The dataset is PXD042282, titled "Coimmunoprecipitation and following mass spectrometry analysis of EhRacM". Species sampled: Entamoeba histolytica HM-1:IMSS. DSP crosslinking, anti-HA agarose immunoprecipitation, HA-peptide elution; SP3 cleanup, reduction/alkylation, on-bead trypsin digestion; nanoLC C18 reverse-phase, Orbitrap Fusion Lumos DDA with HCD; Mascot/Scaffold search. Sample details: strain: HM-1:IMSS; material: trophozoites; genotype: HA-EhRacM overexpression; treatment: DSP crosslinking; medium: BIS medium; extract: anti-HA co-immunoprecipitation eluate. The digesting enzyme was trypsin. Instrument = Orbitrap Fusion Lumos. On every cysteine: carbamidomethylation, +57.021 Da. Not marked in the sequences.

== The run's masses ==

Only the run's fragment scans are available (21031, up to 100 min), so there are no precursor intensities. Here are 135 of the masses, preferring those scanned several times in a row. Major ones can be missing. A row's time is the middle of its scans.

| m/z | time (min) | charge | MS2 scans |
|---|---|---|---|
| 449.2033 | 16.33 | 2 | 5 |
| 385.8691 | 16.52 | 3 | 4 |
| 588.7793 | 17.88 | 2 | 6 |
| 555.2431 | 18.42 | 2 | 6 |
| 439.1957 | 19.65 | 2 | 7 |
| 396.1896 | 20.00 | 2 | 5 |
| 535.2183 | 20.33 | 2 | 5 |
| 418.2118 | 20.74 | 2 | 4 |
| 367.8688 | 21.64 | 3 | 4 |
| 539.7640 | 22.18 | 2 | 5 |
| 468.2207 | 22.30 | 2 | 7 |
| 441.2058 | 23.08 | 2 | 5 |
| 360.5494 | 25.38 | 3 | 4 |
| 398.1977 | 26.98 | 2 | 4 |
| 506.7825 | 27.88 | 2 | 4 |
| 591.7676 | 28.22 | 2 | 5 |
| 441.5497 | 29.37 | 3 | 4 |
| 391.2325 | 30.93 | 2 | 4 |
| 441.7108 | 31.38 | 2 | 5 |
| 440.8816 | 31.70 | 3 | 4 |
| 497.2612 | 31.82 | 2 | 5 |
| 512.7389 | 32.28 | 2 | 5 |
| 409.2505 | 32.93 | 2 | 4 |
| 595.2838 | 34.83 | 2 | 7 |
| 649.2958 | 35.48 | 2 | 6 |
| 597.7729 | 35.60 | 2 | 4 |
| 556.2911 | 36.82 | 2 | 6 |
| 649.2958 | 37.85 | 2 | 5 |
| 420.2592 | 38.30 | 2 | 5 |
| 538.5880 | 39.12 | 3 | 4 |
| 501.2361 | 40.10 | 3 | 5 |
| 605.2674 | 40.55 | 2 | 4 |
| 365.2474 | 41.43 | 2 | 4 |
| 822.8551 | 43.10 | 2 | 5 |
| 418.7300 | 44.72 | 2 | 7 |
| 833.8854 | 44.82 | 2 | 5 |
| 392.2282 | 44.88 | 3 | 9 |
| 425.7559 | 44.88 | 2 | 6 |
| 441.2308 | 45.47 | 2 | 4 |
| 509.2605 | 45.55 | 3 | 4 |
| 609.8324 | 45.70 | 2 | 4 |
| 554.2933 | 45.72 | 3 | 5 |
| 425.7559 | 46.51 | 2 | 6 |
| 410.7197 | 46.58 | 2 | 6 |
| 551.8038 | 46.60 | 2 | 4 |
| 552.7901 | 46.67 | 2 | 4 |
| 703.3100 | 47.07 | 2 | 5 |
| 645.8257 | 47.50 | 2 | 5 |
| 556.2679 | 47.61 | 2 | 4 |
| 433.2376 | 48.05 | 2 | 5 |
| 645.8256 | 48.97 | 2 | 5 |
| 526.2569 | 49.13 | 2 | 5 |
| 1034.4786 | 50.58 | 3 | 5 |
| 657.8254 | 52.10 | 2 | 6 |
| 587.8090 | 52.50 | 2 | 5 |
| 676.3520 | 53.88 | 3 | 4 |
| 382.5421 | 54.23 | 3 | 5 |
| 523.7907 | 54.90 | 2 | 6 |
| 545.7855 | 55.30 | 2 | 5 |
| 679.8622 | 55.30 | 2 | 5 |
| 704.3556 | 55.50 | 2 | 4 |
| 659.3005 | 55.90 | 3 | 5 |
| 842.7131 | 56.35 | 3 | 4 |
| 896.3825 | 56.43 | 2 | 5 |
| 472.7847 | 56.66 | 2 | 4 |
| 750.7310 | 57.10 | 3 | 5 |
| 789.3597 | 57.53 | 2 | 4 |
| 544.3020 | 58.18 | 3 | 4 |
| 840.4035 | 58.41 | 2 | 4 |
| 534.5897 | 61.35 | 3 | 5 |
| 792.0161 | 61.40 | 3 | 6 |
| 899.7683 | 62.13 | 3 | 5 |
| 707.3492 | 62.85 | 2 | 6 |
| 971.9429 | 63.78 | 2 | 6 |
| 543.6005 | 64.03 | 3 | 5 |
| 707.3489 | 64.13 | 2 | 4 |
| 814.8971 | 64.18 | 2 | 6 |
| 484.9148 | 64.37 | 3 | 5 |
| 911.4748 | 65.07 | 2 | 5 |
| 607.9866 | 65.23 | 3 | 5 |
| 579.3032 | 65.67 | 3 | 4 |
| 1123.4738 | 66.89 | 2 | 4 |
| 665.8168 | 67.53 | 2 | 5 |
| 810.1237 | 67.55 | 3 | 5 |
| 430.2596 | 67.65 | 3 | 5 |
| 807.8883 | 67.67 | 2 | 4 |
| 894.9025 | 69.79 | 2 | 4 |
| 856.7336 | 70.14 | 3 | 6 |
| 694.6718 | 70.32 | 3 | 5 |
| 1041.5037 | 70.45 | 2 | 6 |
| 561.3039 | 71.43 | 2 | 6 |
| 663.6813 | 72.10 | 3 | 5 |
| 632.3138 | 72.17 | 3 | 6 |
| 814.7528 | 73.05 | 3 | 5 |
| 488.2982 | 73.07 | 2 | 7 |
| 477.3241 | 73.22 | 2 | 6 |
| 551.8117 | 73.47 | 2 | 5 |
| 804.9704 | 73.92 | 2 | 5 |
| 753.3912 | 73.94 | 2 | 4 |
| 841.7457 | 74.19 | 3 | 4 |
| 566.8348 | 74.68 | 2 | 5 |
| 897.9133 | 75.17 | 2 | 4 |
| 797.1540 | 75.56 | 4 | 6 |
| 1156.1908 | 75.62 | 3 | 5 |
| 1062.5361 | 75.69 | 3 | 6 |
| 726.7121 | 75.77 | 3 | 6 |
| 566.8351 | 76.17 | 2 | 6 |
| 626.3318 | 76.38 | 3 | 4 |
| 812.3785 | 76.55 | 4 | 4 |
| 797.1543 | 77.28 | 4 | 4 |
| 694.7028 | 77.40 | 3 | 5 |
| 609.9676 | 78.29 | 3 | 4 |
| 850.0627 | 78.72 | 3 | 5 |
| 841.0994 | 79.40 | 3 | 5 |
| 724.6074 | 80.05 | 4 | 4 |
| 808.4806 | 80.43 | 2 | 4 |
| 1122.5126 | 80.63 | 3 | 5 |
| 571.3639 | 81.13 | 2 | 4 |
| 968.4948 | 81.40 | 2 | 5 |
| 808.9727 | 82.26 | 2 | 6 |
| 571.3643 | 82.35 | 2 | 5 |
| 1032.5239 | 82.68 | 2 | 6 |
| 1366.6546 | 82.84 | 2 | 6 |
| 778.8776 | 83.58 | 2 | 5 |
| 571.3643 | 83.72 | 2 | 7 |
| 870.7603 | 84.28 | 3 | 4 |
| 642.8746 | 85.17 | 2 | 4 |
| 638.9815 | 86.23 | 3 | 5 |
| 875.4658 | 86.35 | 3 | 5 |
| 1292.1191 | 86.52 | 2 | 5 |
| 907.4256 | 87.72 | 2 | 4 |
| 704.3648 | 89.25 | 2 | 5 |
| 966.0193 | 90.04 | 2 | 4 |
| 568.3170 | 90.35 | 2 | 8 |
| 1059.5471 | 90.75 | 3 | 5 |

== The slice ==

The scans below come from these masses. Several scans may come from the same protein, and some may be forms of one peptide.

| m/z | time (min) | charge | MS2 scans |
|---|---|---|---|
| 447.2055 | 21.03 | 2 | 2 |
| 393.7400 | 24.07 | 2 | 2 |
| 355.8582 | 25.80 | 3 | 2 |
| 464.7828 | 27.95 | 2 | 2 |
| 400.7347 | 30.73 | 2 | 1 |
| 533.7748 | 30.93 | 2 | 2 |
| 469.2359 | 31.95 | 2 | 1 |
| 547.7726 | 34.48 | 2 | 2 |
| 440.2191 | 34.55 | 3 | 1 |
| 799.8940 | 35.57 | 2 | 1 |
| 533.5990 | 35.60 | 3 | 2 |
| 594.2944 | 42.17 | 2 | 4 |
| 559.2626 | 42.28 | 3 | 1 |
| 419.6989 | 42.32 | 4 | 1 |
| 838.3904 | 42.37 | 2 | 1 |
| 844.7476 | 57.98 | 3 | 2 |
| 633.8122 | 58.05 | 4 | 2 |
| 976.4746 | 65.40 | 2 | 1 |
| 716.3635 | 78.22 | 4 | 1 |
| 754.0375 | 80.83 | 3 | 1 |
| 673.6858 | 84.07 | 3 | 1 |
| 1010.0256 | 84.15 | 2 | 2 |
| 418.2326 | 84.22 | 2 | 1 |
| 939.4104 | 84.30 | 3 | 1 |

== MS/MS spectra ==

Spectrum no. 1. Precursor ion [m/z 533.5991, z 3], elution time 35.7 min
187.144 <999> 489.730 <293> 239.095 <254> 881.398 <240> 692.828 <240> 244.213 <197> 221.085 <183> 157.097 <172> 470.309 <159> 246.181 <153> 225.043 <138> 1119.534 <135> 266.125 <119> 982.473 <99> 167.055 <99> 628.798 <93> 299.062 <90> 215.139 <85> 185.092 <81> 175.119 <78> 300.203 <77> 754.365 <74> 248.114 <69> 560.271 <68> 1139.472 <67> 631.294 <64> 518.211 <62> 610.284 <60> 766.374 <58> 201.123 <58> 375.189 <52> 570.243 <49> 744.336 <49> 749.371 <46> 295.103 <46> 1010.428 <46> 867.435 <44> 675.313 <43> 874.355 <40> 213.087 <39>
Fragment ions: 187.144 (a2), 201.123 (internal IS), 215.139 (b2), 246.181 (y2), 266.125 (internal GAH), 560.271 (y9(2+)), 628.798 (y10(2+)), 692.828 (y12(2+)), 749.371 (y13(2+)), 754.365 (y6), 982.473 (y8), 1119.534 (y9)
Proposed peptide: TIGAHHDISYEEVK - high
Protein: Alcohol dehydrogenase, putative (EHI_125950, C4LVY0)

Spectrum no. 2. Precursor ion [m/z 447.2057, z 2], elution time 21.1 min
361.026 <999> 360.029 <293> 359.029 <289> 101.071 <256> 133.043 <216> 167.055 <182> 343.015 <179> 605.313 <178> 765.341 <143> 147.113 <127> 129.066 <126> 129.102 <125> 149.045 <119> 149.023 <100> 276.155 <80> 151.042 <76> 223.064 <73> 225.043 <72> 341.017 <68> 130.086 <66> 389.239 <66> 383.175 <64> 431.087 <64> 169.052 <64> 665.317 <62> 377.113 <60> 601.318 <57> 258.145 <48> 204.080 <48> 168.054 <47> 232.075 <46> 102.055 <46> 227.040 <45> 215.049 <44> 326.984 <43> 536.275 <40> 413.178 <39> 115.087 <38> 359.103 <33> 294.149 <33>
Fragment ions: 101.071 (a2), 102.055 (imm(E)), 129.066 (b2), 129.102 (y1-H2O), 130.086 (y1-NH3), 133.043 (imm(C(cam))), 147.113 (y1), 258.145 (y2-H2O), 276.155 (y2), 359.103 (internal CSE-H2O), 377.113 (internal CSE), 383.175 (y6(2+)), 389.239 (y3), 605.313 (y5), 765.341 (y6)
Proposed peptide: GACSEIEK - high
Protein: Alcohol dehydrogenase, putative (EHI_125950, C4LVY0)

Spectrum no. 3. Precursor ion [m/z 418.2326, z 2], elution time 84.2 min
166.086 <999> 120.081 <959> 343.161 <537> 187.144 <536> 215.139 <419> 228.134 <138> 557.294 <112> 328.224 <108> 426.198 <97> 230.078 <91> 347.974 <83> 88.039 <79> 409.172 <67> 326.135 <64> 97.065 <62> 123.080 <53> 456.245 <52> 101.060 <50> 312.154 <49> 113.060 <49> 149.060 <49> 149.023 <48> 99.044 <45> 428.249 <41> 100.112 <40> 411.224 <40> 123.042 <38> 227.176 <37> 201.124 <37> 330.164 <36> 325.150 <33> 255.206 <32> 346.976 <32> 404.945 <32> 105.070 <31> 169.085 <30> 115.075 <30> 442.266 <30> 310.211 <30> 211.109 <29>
Fragment ions: 88.039 (imm(D)), 120.081 (imm(F)), 166.086 (y1), 187.144 (a2), 215.139 (b2), 227.176 (internal IL), 228.134 (internal LN), 230.078 (internal ND), 310.211 (b3-H2O), 328.224 (b3), 343.161 (internal LND), 442.266 (b4), 456.245 (internal ILND), 557.294 (b5)
Proposed peptide: TILNDIF - fairly high
Protein: Alcohol dehydrogenase, putative (EHI_125950, C4LVY0)

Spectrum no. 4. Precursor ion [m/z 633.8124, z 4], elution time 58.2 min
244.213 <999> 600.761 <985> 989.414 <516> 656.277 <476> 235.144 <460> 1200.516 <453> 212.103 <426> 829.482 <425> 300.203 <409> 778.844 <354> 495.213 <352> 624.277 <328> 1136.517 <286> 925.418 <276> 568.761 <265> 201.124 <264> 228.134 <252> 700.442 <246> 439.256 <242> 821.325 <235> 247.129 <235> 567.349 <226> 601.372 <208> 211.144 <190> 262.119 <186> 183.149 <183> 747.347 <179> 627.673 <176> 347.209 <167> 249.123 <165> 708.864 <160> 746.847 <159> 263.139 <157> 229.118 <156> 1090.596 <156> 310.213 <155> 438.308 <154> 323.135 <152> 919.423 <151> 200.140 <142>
Fragment ions: 183.149 (internal PI-CO), 201.124 (internal VE-CO), 211.144 (internal PI), 212.103 (internal PN), 228.134 (internal GGI), 229.118 (internal VE), 235.144 (a2), 262.119 (internal FGG), 263.139 (b2), 310.213 (internal PIV), 438.308 (internal VKPI), 439.256 (internal PIVE), 495.213 (y8(2+)), 568.761 (y10-CH4SO(2+)), 600.761 (y10(2+)), 601.372 (b5), 656.277 (y11-H2O(2+)), 700.442 (b6), 746.847 (y14-CH4SO(2+)), 747.347 (y14-CH4SO(2+) M+1), 778.844 (y14(2+)), 821.325 (y6), 829.482 (b7), 925.418 (y8-CH4SO), 989.414 (y8), 1090.596 (b10), 1136.517 (y10-CH4SO), 1200.516 (y10)
Proposed peptide: YVKPIVEFGGIEPNPAHETCM(+15.99)K - fairly high
Protein: Alcohol dehydrogenase, putative (EHI_125950, C4LVY0)

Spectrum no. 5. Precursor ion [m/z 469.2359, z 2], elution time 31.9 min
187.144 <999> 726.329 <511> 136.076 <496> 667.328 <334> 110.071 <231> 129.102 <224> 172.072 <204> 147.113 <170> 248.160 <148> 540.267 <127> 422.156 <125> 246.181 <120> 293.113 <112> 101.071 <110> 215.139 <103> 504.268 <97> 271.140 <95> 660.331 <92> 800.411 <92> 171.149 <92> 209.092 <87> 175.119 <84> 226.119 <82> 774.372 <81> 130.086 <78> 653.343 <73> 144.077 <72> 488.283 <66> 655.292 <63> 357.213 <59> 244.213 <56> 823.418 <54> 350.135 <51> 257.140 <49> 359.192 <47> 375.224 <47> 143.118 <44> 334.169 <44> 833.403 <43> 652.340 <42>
Fragment ions: 129.102 (y1-H2O), 130.086 (y1-NH3), 136.076 (imm(Y)), 144.077 (a2), 147.113 (y1), 172.072 (b2), 246.181 (y2), 271.140 (b3), 334.169 (y5(2+)), 357.213 (y3-H2O), 375.224 (y3), 422.156 (internal YEE), 504.268 (y4), 667.328 (y5), 823.418 (y7)
Proposed peptide: NGVYEEVK - high
Protein: Alcohol dehydrogenase, putative (EHI_125950, C4LVY0)

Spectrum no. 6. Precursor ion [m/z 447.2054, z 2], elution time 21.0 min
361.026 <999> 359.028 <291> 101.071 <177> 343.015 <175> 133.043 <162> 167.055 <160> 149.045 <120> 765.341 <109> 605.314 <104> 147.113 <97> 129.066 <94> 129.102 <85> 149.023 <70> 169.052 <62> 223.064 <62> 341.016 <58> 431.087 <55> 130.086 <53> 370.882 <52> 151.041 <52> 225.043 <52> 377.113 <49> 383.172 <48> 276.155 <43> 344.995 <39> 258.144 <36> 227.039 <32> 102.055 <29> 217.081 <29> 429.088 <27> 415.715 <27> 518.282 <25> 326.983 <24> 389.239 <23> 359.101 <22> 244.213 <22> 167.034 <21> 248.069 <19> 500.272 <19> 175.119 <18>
The same precursor as scan 2 and at about the same time. Recurring here: scan 2's b2, y1, y2, y3, y5, y6 and y6(2+).
Fragment ions: 101.071 (a2), 102.055 (imm(E)), 129.066 (b2), 129.102 (y1-H2O), 130.086 (y1-NH3), 133.043 (imm(C(cam))), 147.113 (y1), 258.144 (y2-H2O), 276.155 (y2), 359.101 (internal CSE-H2O), 377.113 (internal CSE), 383.172 (y6(2+)), 389.239 (y3), 500.272 (y4-H2O), 518.282 (y4), 605.314 (y5), 765.341 (y6)
Proposed peptide: GACSEIEK - high
Protein: Alcohol dehydrogenase, putative (EHI_125950, C4LVY0)

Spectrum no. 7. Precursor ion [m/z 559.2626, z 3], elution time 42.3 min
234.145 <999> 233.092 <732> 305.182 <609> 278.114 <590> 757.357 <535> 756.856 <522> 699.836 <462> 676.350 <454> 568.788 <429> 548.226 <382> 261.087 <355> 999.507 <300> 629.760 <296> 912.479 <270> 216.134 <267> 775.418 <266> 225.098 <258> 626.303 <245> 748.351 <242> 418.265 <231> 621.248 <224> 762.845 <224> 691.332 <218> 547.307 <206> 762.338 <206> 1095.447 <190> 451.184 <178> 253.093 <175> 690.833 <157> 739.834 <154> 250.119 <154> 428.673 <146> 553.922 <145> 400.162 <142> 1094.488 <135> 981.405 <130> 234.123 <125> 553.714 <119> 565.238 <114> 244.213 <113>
Fragment ions: 216.134 (y2-H2O), 225.098 (internal HS), 234.145 (y2), 250.119 (a2), 253.093 (internal DH), 261.087 (b2-NH3), 278.114 (b2), 305.182 (y3), 400.162 (internal FDH), 418.265 (y4), 451.184 (b7(2+)), 547.307 (y5), 565.238 (b9(2+)), 568.788 (y10(2+)), 621.248 (b10-NH3(2+)), 626.303 (y11(2+)), 629.760 (b10(2+)), 676.350 (y6), 690.833 (y12-H2O(2+)), 691.332 (y12-H2O(2+) M+1), 699.836 (y12(2+)), 748.351 (y13-NH3(2+)), 756.856 (y13(2+)), 757.357 (y13(2+) M+1), 775.418 (y7), 912.479 (y8), 999.507 (y9)
Proposed peptide: YNFDHSHVEEIASK - high
Protein: Alcohol dehydrogenase, putative (EHI_125950, C4LVY0)

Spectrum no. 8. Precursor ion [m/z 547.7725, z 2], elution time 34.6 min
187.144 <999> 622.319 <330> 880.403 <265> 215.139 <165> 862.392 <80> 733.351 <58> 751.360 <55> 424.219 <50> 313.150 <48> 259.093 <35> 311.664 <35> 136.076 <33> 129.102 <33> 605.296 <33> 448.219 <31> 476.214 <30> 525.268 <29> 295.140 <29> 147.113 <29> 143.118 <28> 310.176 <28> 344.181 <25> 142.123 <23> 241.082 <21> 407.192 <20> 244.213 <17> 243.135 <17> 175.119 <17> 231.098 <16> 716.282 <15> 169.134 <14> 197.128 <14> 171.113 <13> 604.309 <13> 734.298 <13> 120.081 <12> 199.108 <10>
Fragment ions: 129.102 (y1-H2O), 136.076 (imm(Y)), 147.113 (y1), 171.113 (internal PT-CO), 187.144 (a2), 197.128 (b2-H2O), 199.108 (internal PT), 215.139 (b2), 231.098 (internal EE-CO), 241.082 (internal EE-H2O), 243.135 (internal IE), 259.093 (internal EE), 295.140 (internal PTN-H2O), 310.176 (y2), 311.664 (y5(2+)), 313.150 (internal PTN), 344.181 (b3), 407.192 (y3-NH3), 424.219 (y3), 476.214 (internal PTNY), 525.268 (y4), 604.309 (y5-H2O), 605.296 (y5-NH3), 622.319 (y5), 733.351 (y6-H2O), 751.360 (y6), 862.392 (y7-H2O), 880.403 (y7)
Proposed peptide: TIEEPTNYK - high
Protein: Alcohol dehydrogenase, putative (EHI_125950, C4LVY0)

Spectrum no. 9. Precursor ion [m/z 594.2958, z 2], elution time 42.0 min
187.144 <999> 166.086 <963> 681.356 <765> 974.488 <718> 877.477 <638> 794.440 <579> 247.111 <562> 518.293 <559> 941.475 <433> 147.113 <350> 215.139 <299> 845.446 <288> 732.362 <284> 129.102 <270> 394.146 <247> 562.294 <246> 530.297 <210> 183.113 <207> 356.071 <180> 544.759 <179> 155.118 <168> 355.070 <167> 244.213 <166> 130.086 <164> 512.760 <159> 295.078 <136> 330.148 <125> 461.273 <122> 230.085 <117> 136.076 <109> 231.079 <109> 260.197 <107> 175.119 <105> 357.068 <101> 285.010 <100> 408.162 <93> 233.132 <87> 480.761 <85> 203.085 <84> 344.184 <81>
Fragment ions: 129.102 (y1-H2O), 130.086 (y1-NH3), 136.076 (imm(Y)), 147.113 (y1), 183.113 (b2-CH4SO), 247.111 (b2), 260.197 (y2), 330.148 (b3-CH4SO), 394.146 (b3), 408.162 (internal M(+15.99)M(+15.99)L), 461.273 (y5), 512.760 (y10-CH4SO(2+)), 518.293 (y6), 544.759 (y10(2+)), 562.294 (parent-CH4SO(2+)), 681.356 (y7), 794.440 (y8), 877.477 (y9-CH4SO), 941.475 (y9)
Proposed peptide: VM(+15.99)M(+15.99)LYGGGSIK - low / VM(+15.99)M(+15.99)IYGGGSIK - low
Protein: Alcohol dehydrogenase, putative (EHI_125950, C4LVY0)

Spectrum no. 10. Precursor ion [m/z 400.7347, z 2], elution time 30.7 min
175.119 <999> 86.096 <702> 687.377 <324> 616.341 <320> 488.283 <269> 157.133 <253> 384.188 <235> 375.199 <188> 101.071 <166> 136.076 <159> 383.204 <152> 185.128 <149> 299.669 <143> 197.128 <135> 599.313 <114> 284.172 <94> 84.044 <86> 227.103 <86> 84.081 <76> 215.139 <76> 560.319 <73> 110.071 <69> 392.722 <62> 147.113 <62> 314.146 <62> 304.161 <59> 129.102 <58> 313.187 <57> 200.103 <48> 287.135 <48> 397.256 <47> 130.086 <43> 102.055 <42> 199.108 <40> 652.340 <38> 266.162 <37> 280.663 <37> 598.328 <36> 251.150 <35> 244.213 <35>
Fragment ions: 84.044 (imm(E-H2O)), 86.096 (imm(L/I)), 101.071 (imm(Q)), 102.055 (imm(E)), 157.133 (a2), 175.119 (y1), 185.128 (b2), 200.103 (internal AQ), 287.135 (y2-NH3), 299.669 (y5-H2O(2+)), 304.161 (y2), 313.187 (b3), 375.199 (y3), 488.283 (y4), 598.328 (y5-H2O), 599.313 (y5-NH3), 616.341 (y5), 687.377 (y6)
Proposed peptide: LAQLAER - high
Protein: Alcohol dehydrogenase, putative (EHI_125950, C4LVY0)

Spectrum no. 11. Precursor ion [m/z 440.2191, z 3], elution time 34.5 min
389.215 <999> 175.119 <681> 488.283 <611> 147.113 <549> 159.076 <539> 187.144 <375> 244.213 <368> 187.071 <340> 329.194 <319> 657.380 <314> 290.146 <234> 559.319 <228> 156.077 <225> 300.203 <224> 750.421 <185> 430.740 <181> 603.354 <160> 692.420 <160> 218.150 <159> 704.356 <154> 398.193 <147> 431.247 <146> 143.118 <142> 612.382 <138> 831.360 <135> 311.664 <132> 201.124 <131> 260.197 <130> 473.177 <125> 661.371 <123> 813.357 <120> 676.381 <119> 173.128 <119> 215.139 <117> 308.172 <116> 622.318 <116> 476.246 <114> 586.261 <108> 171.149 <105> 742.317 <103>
Fragment ions: 143.118 (a2), 175.119 (y1), 290.146 (y2), 308.172 (b3), 389.215 (y3), 473.177 (internal GHYD), 488.283 (y4), 559.319 (y5), 586.261 (b5), 742.317 (b7-H2O), 813.357 (b8-H2O), 831.360 (b8)
Proposed peptide: IGHYDSSAVVDR - high
Protein: Alcohol dehydrogenase, putative (EHI_125950, C4LVY0)

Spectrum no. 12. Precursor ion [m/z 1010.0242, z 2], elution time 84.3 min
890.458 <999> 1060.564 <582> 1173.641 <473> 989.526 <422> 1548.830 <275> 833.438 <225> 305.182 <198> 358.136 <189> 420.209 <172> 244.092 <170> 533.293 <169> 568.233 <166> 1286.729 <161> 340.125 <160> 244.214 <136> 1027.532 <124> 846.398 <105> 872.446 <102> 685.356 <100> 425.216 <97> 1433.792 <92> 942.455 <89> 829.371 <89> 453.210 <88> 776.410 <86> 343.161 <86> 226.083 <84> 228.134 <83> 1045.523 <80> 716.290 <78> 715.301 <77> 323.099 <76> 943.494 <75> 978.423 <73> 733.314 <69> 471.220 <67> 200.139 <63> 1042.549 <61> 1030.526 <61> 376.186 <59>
Fragment ions: 200.139 (internal NI-CO), 226.083 (b2-H2O), 228.134 (internal NI), 244.092 (b2), 305.182 (y3), 340.125 (b3-H2O), 343.161 (internal NID), 358.136 (b3), 376.186 (internal IDF), 420.209 (y4), 453.210 (b4-H2O), 471.220 (b4), 533.293 (y5), 568.233 (b5-H2O), 715.301 (b6-H2O), 716.290 (b6-NH3), 733.314 (b6), 776.410 (y8), 829.371 (b7-NH3), 833.438 (y9), 846.398 (b7), 872.446 (y10-H2O), 890.458 (y10), 942.455 (b8-NH3), 989.526 (y11), 1030.526 (b9), 1042.549 (y12-H2O), 1060.564 (y12), 1173.641 (y13), 1286.729 (y14), 1433.792 (y15), 1548.830 (y16)
Proposed peptide: ENNIDFLLAVGGGSVIDGTK - high
Protein: Alcohol dehydrogenase, putative (EHI_125950, C4LVY0)

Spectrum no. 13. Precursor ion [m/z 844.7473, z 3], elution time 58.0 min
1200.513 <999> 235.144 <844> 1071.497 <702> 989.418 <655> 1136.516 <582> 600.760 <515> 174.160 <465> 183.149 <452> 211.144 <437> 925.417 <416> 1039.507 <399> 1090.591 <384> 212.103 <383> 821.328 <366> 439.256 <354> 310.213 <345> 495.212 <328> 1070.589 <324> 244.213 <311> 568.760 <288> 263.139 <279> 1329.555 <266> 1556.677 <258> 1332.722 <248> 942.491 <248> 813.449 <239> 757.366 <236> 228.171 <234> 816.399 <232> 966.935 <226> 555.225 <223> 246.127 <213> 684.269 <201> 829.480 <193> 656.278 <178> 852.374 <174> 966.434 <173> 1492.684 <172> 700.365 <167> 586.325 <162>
The same neutral mass as scan 4, at another charge and at about the same time. Shared peaks include that scan's b2, b7, b10, y6, y8, y8(2+), y10 and y10(2+).
Fragment ions: 183.149 (internal PI-CO), 211.144 (internal PI), 212.103 (internal PN), 228.171 (internal VK), 235.144 (a2), 263.139 (b2), 310.213 (internal PIV), 439.256 (internal PIVE), 495.212 (y8(2+)), 555.225 (y4), 568.760 (y10-CH4SO(2+)), 586.325 (internal PIVEF), 600.760 (y10(2+)), 656.278 (y11-H2O(2+)), 684.269 (y5), 757.366 (y20(3+)), 821.328 (y6), 829.480 (b7), 852.374 (y15(2+)), 925.417 (y8-CH4SO), 966.434 (y17(2+)), 966.935 (y17(2+) M+1), 989.418 (y8), 1039.507 (y19-CH4SO(2+)), 1071.497 (y19(2+)), 1090.591 (b10), 1136.516 (y10-CH4SO), 1200.513 (y10), 1329.555 (y11), 1332.722 (b12), 1492.684 (y14-CH4SO), 1556.677 (y14)
Proposed peptide: YVKPIVEFGGIEPNPAHETCM(+15.99)K - high
Protein: Alcohol dehydrogenase, putative (EHI_125950, C4LVY0)

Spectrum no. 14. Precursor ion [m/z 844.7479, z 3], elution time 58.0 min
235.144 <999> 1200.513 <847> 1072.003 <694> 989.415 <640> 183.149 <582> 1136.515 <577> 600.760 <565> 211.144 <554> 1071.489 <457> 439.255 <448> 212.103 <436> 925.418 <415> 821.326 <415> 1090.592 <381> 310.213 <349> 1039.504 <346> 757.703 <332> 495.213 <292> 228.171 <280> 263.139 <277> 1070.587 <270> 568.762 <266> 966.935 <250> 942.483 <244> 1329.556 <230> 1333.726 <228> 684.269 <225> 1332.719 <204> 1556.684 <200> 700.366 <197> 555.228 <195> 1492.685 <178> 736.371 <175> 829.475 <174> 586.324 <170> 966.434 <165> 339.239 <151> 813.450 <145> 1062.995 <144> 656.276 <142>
The same neutral mass as scan 4, in a different charge state and at about the same time. The peaks in common include that scan's b2, b7, b10, y6, y8, y8(2+), y10 and y10(2+).
Fragment ions: 183.149 (internal PI-CO), 211.144 (internal PI), 212.103 (internal PN), 228.171 (internal VK), 235.144 (a2), 263.139 (b2), 310.213 (internal PIV), 339.239 (internal KPI), 439.255 (internal PIVE), 495.213 (y8(2+)), 555.228 (y4), 568.762 (y10-CH4SO(2+)), 586.324 (internal PIVEF), 600.760 (y10(2+)), 656.276 (y11-H2O(2+)), 684.269 (y5), 821.326 (y6), 829.475 (b7), 925.418 (y8-CH4SO), 966.434 (y17(2+)), 966.935 (y17(2+) M+1), 989.415 (y8), 1062.995 (y19-NH3(2+)), 1090.592 (b10), 1136.515 (y10-CH4SO), 1200.513 (y10), 1329.556 (y11), 1332.719 (b12), 1333.726 (b12 M+1), 1492.685 (y14-CH4SO), 1556.684 (y14)
Proposed peptide: YVKPIVEFGGIEPNPAHETCM(+15.99)K - high
Protein: Alcohol dehydrogenase, putative (EHI_125950, C4LVY0)

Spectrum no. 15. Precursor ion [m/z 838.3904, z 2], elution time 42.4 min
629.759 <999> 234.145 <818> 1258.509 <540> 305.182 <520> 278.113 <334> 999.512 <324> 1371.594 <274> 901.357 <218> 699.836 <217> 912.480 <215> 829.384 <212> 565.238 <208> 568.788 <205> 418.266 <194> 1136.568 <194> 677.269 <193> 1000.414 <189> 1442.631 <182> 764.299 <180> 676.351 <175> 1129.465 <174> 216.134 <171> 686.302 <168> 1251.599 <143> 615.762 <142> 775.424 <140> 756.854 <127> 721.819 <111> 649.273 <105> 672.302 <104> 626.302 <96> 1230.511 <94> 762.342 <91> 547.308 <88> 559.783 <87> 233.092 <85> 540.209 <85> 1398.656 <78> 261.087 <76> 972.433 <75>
The same neutral mass as scan 7, in a different charge state and at about the same time. Recurring here: that scan's y6, y7, y8, y9, y10(2+), y11(2+), y12(2+) and y13(2+).
Fragment ions: 216.134 (y2-H2O), 234.145 (y2), 261.087 (b2-NH3), 278.113 (b2), 305.182 (y3), 418.266 (y4), 540.209 (b4), 547.308 (y5), 559.783 (y10-H2O(2+)), 565.238 (b9(2+)), 568.788 (y10(2+)), 626.302 (y11(2+)), 629.759 (b10(2+)), 649.273 (a5), 676.351 (y6), 677.269 (b5), 686.302 (b11(2+)), 699.836 (y12(2+)), 721.819 (b12(2+)), 756.854 (y13(2+)), 764.299 (b6), 775.424 (y7), 829.384 (parent-H2O(2+)), 901.357 (b7), 912.480 (y8), 999.512 (y9), 1129.465 (b9), 1136.568 (y10), 1230.511 (a10), 1251.599 (y11), 1258.509 (b10), 1371.594 (b11), 1398.656 (y12), 1442.631 (b12)
Proposed peptide: YNFDHSHVEEIASK - high
Protein: Alcohol dehydrogenase, putative (EHI_125950, C4LVY0)

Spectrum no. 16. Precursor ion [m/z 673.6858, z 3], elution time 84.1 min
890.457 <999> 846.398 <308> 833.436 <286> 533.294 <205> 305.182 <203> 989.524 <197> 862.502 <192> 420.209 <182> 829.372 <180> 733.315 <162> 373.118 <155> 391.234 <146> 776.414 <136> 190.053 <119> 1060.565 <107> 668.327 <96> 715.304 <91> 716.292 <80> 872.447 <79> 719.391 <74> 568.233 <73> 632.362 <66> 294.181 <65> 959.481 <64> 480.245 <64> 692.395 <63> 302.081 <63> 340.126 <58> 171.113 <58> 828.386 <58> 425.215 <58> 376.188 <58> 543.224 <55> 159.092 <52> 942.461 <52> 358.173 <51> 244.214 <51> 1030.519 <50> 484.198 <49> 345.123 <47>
Same neutral mass as scan 12, in a different charge state and at about the same time. Recurring here: that scan's y3, y4, y5, y8, y9, y10, y11 and y12.
Fragment ions: 171.113 (internal AV), 305.182 (y3), 340.126 (b3-H2O), 376.188 (internal IDF), 420.209 (y4), 533.294 (y5), 568.233 (b5-H2O), 632.362 (y6), 715.304 (b6-H2O), 716.292 (b6-NH3), 719.391 (y7), 733.315 (b6), 776.414 (y8), 828.386 (b7-H2O), 829.372 (b7-NH3), 833.436 (y9), 846.398 (b7), 872.447 (y10-H2O), 890.457 (y10), 942.461 (b8-NH3), 959.481 (b8), 989.524 (y11), 1030.519 (b9), 1060.565 (y12)
Proposed peptide: ENNIDFLLAVGGGSVIDGTK - high
Protein: Alcohol dehydrogenase, putative (EHI_125950, C4LVY0)

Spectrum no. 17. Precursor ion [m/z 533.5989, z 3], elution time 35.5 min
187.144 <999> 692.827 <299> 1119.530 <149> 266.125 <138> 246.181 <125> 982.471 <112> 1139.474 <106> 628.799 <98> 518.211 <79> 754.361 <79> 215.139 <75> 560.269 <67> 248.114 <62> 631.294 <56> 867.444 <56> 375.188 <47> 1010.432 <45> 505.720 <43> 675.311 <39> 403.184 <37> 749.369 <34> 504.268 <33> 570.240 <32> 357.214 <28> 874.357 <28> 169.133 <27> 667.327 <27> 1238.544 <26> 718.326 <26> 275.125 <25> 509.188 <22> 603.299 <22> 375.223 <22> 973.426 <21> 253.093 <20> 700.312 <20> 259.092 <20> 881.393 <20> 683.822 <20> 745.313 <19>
Same precursor as scan 1 and at about the same time. The peaks in common include scan 1's y2, y6, y8, y9, y9(2+), y10(2+), y12(2+) and y13(2+).
Fragment ions: 187.144 (a2), 215.139 (b2), 246.181 (y2), 253.093 (internal HD), 259.092 (internal EE), 266.125 (internal GAH), 275.125 (internal HH), 357.214 (y3-H2O), 375.223 (y3), 403.184 (internal GAHH), 504.268 (y4), 509.188 (internal SYEE), 560.269 (y9(2+)), 628.799 (y10(2+)), 667.327 (y5), 683.822 (y12-H2O(2+)), 692.827 (y12(2+)), 749.369 (y13(2+)), 754.361 (y6), 867.444 (y7), 982.471 (y8), 1119.530 (y9)
Proposed peptide: TIGAHHDISYEEVK - high
Protein: Alcohol dehydrogenase, putative (EHI_125950, C4LVY0)

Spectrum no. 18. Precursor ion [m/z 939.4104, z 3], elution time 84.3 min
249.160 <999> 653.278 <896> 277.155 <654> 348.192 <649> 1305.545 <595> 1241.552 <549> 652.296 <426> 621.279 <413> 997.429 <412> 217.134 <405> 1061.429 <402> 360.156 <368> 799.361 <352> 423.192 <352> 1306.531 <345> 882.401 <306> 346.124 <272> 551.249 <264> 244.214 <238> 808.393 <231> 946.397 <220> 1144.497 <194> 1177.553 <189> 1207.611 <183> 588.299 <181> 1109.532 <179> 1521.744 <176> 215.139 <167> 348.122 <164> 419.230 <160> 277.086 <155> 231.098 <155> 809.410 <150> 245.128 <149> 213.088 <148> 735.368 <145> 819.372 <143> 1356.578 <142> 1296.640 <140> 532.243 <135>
Fragment ions: 249.160 (a2), 277.155 (b2), 346.124 (internal TED), 348.122 (internal AM(+15.99)E), 348.192 (b3), 360.156 (internal DPF), 653.278 (y10(2+)), 808.393 (b7), 946.397 (y7), 1061.429 (y8), 1305.545 (y10)
Proposed peptide: YIALAM(+15.99)EWTATEDPFDMFTQM(+31.99)EK - very low / YIALAM(+15.99)EWTATEDPFDM(+31.99)FTQMEK - very low
Protein: Alcohol dehydrogenase, putative (EHI_125950, C4LVY0), if the peptide is right

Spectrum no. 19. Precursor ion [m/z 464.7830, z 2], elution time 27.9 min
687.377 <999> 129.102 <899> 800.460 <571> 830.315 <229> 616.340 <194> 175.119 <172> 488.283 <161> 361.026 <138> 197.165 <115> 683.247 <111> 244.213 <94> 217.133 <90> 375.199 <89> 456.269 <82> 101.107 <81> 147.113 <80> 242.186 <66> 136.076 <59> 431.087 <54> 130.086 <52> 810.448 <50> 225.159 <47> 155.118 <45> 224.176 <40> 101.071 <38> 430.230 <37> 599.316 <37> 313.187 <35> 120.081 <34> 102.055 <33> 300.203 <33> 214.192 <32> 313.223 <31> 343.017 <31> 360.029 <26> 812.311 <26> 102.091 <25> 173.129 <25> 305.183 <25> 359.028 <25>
Compared with scan 10, the neutral mass is about 128.10 Da heavier. Shared peaks include scan 10's y1, y3, y4, y5 and y6. Shifted by that mass: scan 10's b2 to 313.223 (b3 here).
Fragment ions: 101.071 (imm(Q)), 101.107 (a1), 102.055 (imm(E)), 175.119 (y1), 214.192 (a2), 224.176 (b2-H2O), 225.159 (b2-NH3), 242.186 (b2), 313.187 (internal LAQ), 313.223 (b3), 375.199 (y3), 456.269 (parent-NH3(2+)), 488.283 (y4), 599.316 (y5-NH3), 616.340 (y5), 687.377 (y6), 800.460 (y7)
Proposed peptide: KLAQLAER - high
Protein: Alcohol dehydrogenase, putative (EHI_125950, C4LVY0)

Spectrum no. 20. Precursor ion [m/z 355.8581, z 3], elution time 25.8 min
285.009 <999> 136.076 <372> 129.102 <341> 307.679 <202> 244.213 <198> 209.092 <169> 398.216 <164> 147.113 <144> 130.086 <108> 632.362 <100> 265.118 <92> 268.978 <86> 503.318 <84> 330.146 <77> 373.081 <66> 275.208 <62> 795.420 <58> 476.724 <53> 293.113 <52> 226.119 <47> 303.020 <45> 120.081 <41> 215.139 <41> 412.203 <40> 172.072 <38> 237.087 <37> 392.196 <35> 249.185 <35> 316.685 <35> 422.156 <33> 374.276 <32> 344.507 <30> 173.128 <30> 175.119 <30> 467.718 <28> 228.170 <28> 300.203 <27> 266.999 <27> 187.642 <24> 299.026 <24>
Against scan 5, the neutral mass is about 128.10 Da heavier. Shared peaks include that scan's b2 and y1. Shifted by that mass, divided by the ion's charge: scan 5's y2 to 374.276 (y3 here), y3 to 503.318 (y4 here), y4 to 632.362 (y5 here), y5 to 795.420 (y6 here), y5(2+) to 398.216 (y6(2+) here).
Fragment ions: 129.102 (y1-H2O), 130.086 (y1-NH3), 136.076 (imm(Y)), 147.113 (y1), 172.072 (b2), 187.642 (y3(2+)), 275.208 (y2), 307.679 (y5-H2O(2+)), 316.685 (y5(2+)), 374.276 (y3), 398.216 (y6(2+)), 422.156 (internal YEE), 503.318 (y4), 632.362 (y5), 795.420 (y6)
Proposed peptide: NGVYEEVKK - high
Protein: Alcohol dehydrogenase, putative (EHI_125950, C4LVY0)

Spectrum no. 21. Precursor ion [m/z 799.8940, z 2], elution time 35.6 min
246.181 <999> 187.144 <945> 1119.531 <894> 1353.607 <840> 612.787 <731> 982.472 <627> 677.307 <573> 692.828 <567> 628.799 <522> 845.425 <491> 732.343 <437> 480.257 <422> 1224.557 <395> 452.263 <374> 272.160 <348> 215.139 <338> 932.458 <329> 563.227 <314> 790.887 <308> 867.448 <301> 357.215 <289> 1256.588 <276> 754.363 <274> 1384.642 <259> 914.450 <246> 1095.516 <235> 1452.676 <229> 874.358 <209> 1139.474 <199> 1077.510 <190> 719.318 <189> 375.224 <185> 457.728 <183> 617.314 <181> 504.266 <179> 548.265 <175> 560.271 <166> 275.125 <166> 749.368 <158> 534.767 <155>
The same neutral mass as scan 17, at another charge and at about the same time. Shared peaks include that scan's y6, y7, y8, y9, y9(2+), y10(2+), y12(2+) and y13(2+).
Fragment ions: 187.144 (a2), 215.139 (b2), 246.181 (y2), 272.160 (b3), 275.125 (internal HH), 357.215 (y3-H2O), 375.224 (y3), 452.263 (a5), 457.728 (b9-H2O(2+)), 480.257 (b5), 504.266 (y4), 548.265 (b10(2+)), 560.271 (y9(2+)), 612.787 (b11(2+)), 617.314 (b6), 628.799 (y10(2+)), 677.307 (b12(2+)), 692.828 (y12(2+)), 732.343 (b7), 749.368 (y13(2+)), 754.363 (y6), 790.887 (parent-H2O(2+)), 845.425 (b8), 867.448 (y7), 914.450 (b9-H2O), 932.458 (b9), 982.472 (y8), 1077.510 (b10-H2O), 1095.516 (b10), 1119.531 (y9), 1224.557 (b11), 1256.588 (y10), 1353.607 (b12), 1384.642 (y12), 1452.676 (b13)
Proposed peptide: TIGAHHDISYEEVK - high
Protein: Alcohol dehydrogenase, putative (EHI_125950, C4LVY0)

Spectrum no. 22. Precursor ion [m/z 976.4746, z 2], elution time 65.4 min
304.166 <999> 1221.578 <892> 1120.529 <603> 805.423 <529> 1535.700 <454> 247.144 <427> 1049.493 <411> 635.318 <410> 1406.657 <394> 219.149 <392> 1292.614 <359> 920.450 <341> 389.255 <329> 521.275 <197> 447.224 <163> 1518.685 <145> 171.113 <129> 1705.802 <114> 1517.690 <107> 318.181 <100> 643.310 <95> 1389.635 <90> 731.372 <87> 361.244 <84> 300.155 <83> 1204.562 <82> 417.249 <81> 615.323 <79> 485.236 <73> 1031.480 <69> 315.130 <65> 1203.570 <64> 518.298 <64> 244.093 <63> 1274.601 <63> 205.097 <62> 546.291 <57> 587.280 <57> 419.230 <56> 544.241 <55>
Fragment ions: 171.113 (internal GI), 205.097 (internal FG), 219.149 (a2), 244.093 (internal EN), 247.144 (b2), 300.155 (internal GIE), 304.166 (b3), 315.130 (internal ENA), 318.181 (internal FGI), 361.244 (y3), 389.255 (a4), 417.249 (b4), 447.224 (internal FGIE), 518.298 (a5), 521.275 (y4), 546.291 (b5), 635.318 (y5), 643.310 (b6-NH3), 731.372 (b7), 805.423 (y7), 920.450 (y8), 1031.480 (y9-H2O), 1049.493 (y9), 1120.529 (y10), 1203.570 (y11-H2O), 1221.578 (y11), 1274.601 (y12-H2O), 1292.614 (y12), 1389.635 (y13-NH3), 1406.657 (y13), 1517.690 (y14-H2O), 1518.685 (y14-NH3), 1535.700 (y14), 1705.802 (y16)
Proposed peptide: VFGIENATAEDGINCTIK - high
Protein: Alcohol dehydrogenase, putative (EHI_125950, C4LVY0)

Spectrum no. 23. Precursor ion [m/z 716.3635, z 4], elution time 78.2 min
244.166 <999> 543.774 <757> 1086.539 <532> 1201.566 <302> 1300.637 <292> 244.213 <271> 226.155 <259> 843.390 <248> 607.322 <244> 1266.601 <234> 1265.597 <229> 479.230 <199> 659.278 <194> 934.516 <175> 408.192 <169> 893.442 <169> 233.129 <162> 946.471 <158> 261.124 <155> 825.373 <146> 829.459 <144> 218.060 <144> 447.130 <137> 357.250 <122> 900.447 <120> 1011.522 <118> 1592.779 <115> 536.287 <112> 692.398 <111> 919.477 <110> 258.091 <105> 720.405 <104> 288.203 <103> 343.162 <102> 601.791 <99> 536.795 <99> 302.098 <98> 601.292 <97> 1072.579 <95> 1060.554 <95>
Fragment ions: 218.060 (internal GC), 226.155 (y2-H2O), 233.129 (internal PY-CO), 244.166 (y2), 258.091 (internal PC), 261.124 (internal PY), 343.162 (internal NDL), 357.250 (y3), 408.192 (internal PYF), 447.130 (internal GCND), 479.230 (internal PYFA), 536.287 (internal KPYF), 543.774 (y9(2+)), 601.292 (y10(2+)), 601.791 (y10(2+) M+1), 692.398 (y6), 829.459 (y7), 893.442 (y23(3+)), 946.471 (y16(2+)), 1086.539 (y9), 1201.566 (y10), 1300.637 (y11)
Proposed peptide: ALGCNDLVKPYFAIVDPCHSFTLPK - fairly high
Protein: Alcohol dehydrogenase, putative (EHI_125950, C4LVY0)

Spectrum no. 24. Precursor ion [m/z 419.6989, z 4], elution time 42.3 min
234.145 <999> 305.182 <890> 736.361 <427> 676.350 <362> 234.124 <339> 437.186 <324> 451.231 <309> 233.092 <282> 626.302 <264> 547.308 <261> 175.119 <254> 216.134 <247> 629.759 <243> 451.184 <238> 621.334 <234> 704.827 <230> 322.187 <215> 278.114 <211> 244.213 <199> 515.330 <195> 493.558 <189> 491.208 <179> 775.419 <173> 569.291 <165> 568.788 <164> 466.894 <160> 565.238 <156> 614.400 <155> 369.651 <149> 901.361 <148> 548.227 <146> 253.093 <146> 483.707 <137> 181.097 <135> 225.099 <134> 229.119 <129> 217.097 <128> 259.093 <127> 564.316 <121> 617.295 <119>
Same neutral mass as scan 15, in a different charge state and at about the same time. Recurring here: that scan's b10(2+), y2, y3, y5, y6, y7, y10(2+) and y11(2+).
Fragment ions: 216.134 (y2-H2O), 225.099 (internal HS), 229.119 (internal VE), 234.145 (y2), 253.093 (internal DH), 259.093 (internal EE), 278.114 (b2), 305.182 (y3), 451.184 (b7(2+)), 466.894 (y12(3+)), 547.308 (y5), 565.238 (b9(2+)), 568.788 (y10(2+)), 569.291 (y10(2+) M+1), 617.295 (y11-H2O(2+)), 626.302 (y11(2+)), 629.759 (b10(2+)), 676.350 (y6), 775.419 (y7), 901.361 (b7)
Proposed peptide: YNFDHSHVEEIASK - high
Protein: Alcohol dehydrogenase, putative (EHI_125950, C4LVY0)

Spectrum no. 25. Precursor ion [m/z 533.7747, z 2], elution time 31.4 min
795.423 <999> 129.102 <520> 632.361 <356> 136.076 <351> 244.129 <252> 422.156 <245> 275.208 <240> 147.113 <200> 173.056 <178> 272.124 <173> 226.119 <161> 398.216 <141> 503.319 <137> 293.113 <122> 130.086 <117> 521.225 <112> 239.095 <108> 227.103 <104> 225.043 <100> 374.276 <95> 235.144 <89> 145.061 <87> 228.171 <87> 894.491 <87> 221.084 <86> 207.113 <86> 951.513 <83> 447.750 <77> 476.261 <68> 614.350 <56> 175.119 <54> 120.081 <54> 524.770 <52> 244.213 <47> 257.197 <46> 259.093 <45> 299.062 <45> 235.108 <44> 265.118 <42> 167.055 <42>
Relative to scan 20, the neutral mass is about 0.98 Da heavier. Shared peaks include scan 20's y1, y2, y3, y4, y5, y6 and y6(2+). Moved by the same mass: that scan's b2 to 173.056.
Fragment ions: 129.102 (y1-H2O), 130.086 (y1-NH3), 136.076 (imm(Y)), 145.061 (a2), 147.113 (y1), 173.056 (b2), 228.171 (internal VK), 244.129 (a3), 257.197 (y2-H2O), 259.093 (internal EE), 265.118 (internal YE-CO), 272.124 (b3), 275.208 (y2), 293.113 (internal YE), 374.276 (y3), 398.216 (y6(2+)), 422.156 (internal YEE), 447.750 (y7(2+)), 476.261 (y8(2+)), 503.319 (y4), 521.225 (internal VYEE), 524.770 (parent-H2O(2+)), 614.350 (y5-H2O), 632.361 (y5), 795.423 (y6), 894.491 (y7), 951.513 (y8)
Proposed peptide: N(+0.98)GVYEEVKK - high
Protein: Alcohol dehydrogenase, putative (EHI_125950, C4LVY0)

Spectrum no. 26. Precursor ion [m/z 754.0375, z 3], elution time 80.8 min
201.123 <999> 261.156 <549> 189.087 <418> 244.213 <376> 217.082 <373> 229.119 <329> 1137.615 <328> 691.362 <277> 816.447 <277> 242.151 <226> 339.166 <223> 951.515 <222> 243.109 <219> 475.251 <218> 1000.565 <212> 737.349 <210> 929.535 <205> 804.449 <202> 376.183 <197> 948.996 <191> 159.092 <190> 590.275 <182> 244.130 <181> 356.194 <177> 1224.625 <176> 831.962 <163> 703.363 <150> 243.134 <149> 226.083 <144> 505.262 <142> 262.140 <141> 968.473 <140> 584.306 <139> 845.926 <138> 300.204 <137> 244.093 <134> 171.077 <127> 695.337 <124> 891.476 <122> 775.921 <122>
Fragment ions: 189.087 (a2), 217.082 (b2), 244.130 (y2-NH3), 261.156 (y2), 356.194 (internal LQN), 376.183 (y3), 475.251 (y4), 590.275 (y5), 703.363 (y6), 816.447 (y7), 831.962 (y15(2+)), 929.535 (y8), 948.996 (y17(2+)), 1000.565 (y9)
Proposed peptide: SEM(+15.99)SM(+15.99)LQNAVHAIIIDVDNK - high
Protein: Uncharacterized protein (EHI_092620, C4LV22)

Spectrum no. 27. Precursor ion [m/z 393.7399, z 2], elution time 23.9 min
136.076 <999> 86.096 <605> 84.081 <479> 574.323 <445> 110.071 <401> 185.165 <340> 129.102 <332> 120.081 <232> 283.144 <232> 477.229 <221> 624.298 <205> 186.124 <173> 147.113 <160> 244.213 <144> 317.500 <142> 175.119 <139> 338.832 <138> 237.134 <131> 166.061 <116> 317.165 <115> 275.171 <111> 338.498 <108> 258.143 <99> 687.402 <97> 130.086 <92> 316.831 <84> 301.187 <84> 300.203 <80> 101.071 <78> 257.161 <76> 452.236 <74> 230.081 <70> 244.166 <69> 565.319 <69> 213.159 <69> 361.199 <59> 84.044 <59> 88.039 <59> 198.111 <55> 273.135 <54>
Fragment ions: 84.081 (imm(K-NH3)), 86.096 (imm(L/I)), 129.102 (y1-H2O), 130.086 (y1-NH3), 147.113 (y1), 185.165 (a2), 213.159 (b2), 244.166 (y2), 301.187 (y3), 574.323 (y6), 687.402 (y7)
Proposed peptide: VITTAGPK - high
Protein: Alcohol dehydrogenase, putative (EHI_125950, C4LVY0)

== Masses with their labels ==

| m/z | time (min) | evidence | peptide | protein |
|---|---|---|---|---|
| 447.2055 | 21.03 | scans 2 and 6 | GACSEIEK | Alcohol dehydrogenase, putative (C4LVY0) |
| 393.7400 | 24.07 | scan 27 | VITTAGPK | Alcohol dehydrogenase, putative (C4LVY0) |
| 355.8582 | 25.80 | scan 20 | NGVYEEVKK | Alcohol dehydrogenase, putative (C4LVY0) |
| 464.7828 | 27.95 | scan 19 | KLAQLAER | Alcohol dehydrogenase, putative (C4LVY0) |
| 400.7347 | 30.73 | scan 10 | LAQLAER | Alcohol dehydrogenase, putative (C4LVY0) |
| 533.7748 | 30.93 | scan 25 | N(+0.98)GVYEEVKK | Alcohol dehydrogenase, putative (C4LVY0) |
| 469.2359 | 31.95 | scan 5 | NGVYEEVK | Alcohol dehydrogenase, putative (C4LVY0) |
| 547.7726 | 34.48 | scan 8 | TIEEPTNYK | Alcohol dehydrogenase, putative (C4LVY0) |
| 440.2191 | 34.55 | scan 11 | IGHYDSSAVVDR | Alcohol dehydrogenase, putative (C4LVY0) |
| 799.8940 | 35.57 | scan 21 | TIGAHHDISYEEVK | Alcohol dehydrogenase, putative (C4LVY0) |
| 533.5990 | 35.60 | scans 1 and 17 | TIGAHHDISYEEVK | Alcohol dehydrogenase, putative (C4LVY0) |
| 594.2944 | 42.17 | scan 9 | VM(+15.99)M(+15.99)LYGGGSIK (I or L uncertain) | Alcohol dehydrogenase, putative (C4LVY0) |
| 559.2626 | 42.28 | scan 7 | YNFDHSHVEEIASK | Alcohol dehydrogenase, putative (C4LVY0) |
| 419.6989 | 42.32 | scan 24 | YNFDHSHVEEIASK | Alcohol dehydrogenase, putative (C4LVY0) |
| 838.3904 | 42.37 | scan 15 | YNFDHSHVEEIASK | Alcohol dehydrogenase, putative (C4LVY0) |
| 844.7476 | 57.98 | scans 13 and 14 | YVKPIVEFGGIEPNPAHETCM(+15.99)K | Alcohol dehydrogenase, putative (C4LVY0) |
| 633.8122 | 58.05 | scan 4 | YVKPIVEFGGIEPNPAHETCM(+15.99)K | Alcohol dehydrogenase, putative (C4LVY0) |
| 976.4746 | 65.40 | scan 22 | VFGIENATAEDGINCTIK | Alcohol dehydrogenase, putative (C4LVY0) |
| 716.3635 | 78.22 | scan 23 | ALGCNDLVKPYFAIVDPCHSFTLPK | Alcohol dehydrogenase, putative (C4LVY0) |
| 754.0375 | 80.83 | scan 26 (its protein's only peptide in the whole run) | SEM(+15.99)SM(+15.99)LQNAVHAIIIDVDNK | Uncharacterized protein (C4LV22) (rests on one peptide) |
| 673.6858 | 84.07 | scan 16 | ENNIDFLLAVGGGSVIDGTK | Alcohol dehydrogenase, putative (C4LVY0) |
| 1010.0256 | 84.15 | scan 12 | ENNIDFLLAVGGGSVIDGTK | Alcohol dehydrogenase, putative (C4LVY0) |
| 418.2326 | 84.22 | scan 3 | TILNDIF | Alcohol dehydrogenase, putative (C4LVY0) |
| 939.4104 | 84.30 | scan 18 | YIALAM(+15.99)EWTATEDPFDMFTQM(+31.99)EK (only a guess) | Alcohol dehydrogenase, putative (C4LVY0), if the peptide is right |

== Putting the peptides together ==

- Scans 1, 2, 3, 4, 5, 6, 7, 8, 9, 10, 11, 12, 13, 14, 15, 16, 17, 19, 20, 21, 22, 23, 24, 25 and 27: 16 peptides of Alcohol dehydrogenase, putative (EHI_125950, C4LVY0). These scans cover residues 20-27, 37-47, 49-79, 86-105, 164-188, 207-218, 226-242, 306-331, 345-358 and 363-383 of its 383 residues. Scan 18 may belong here too.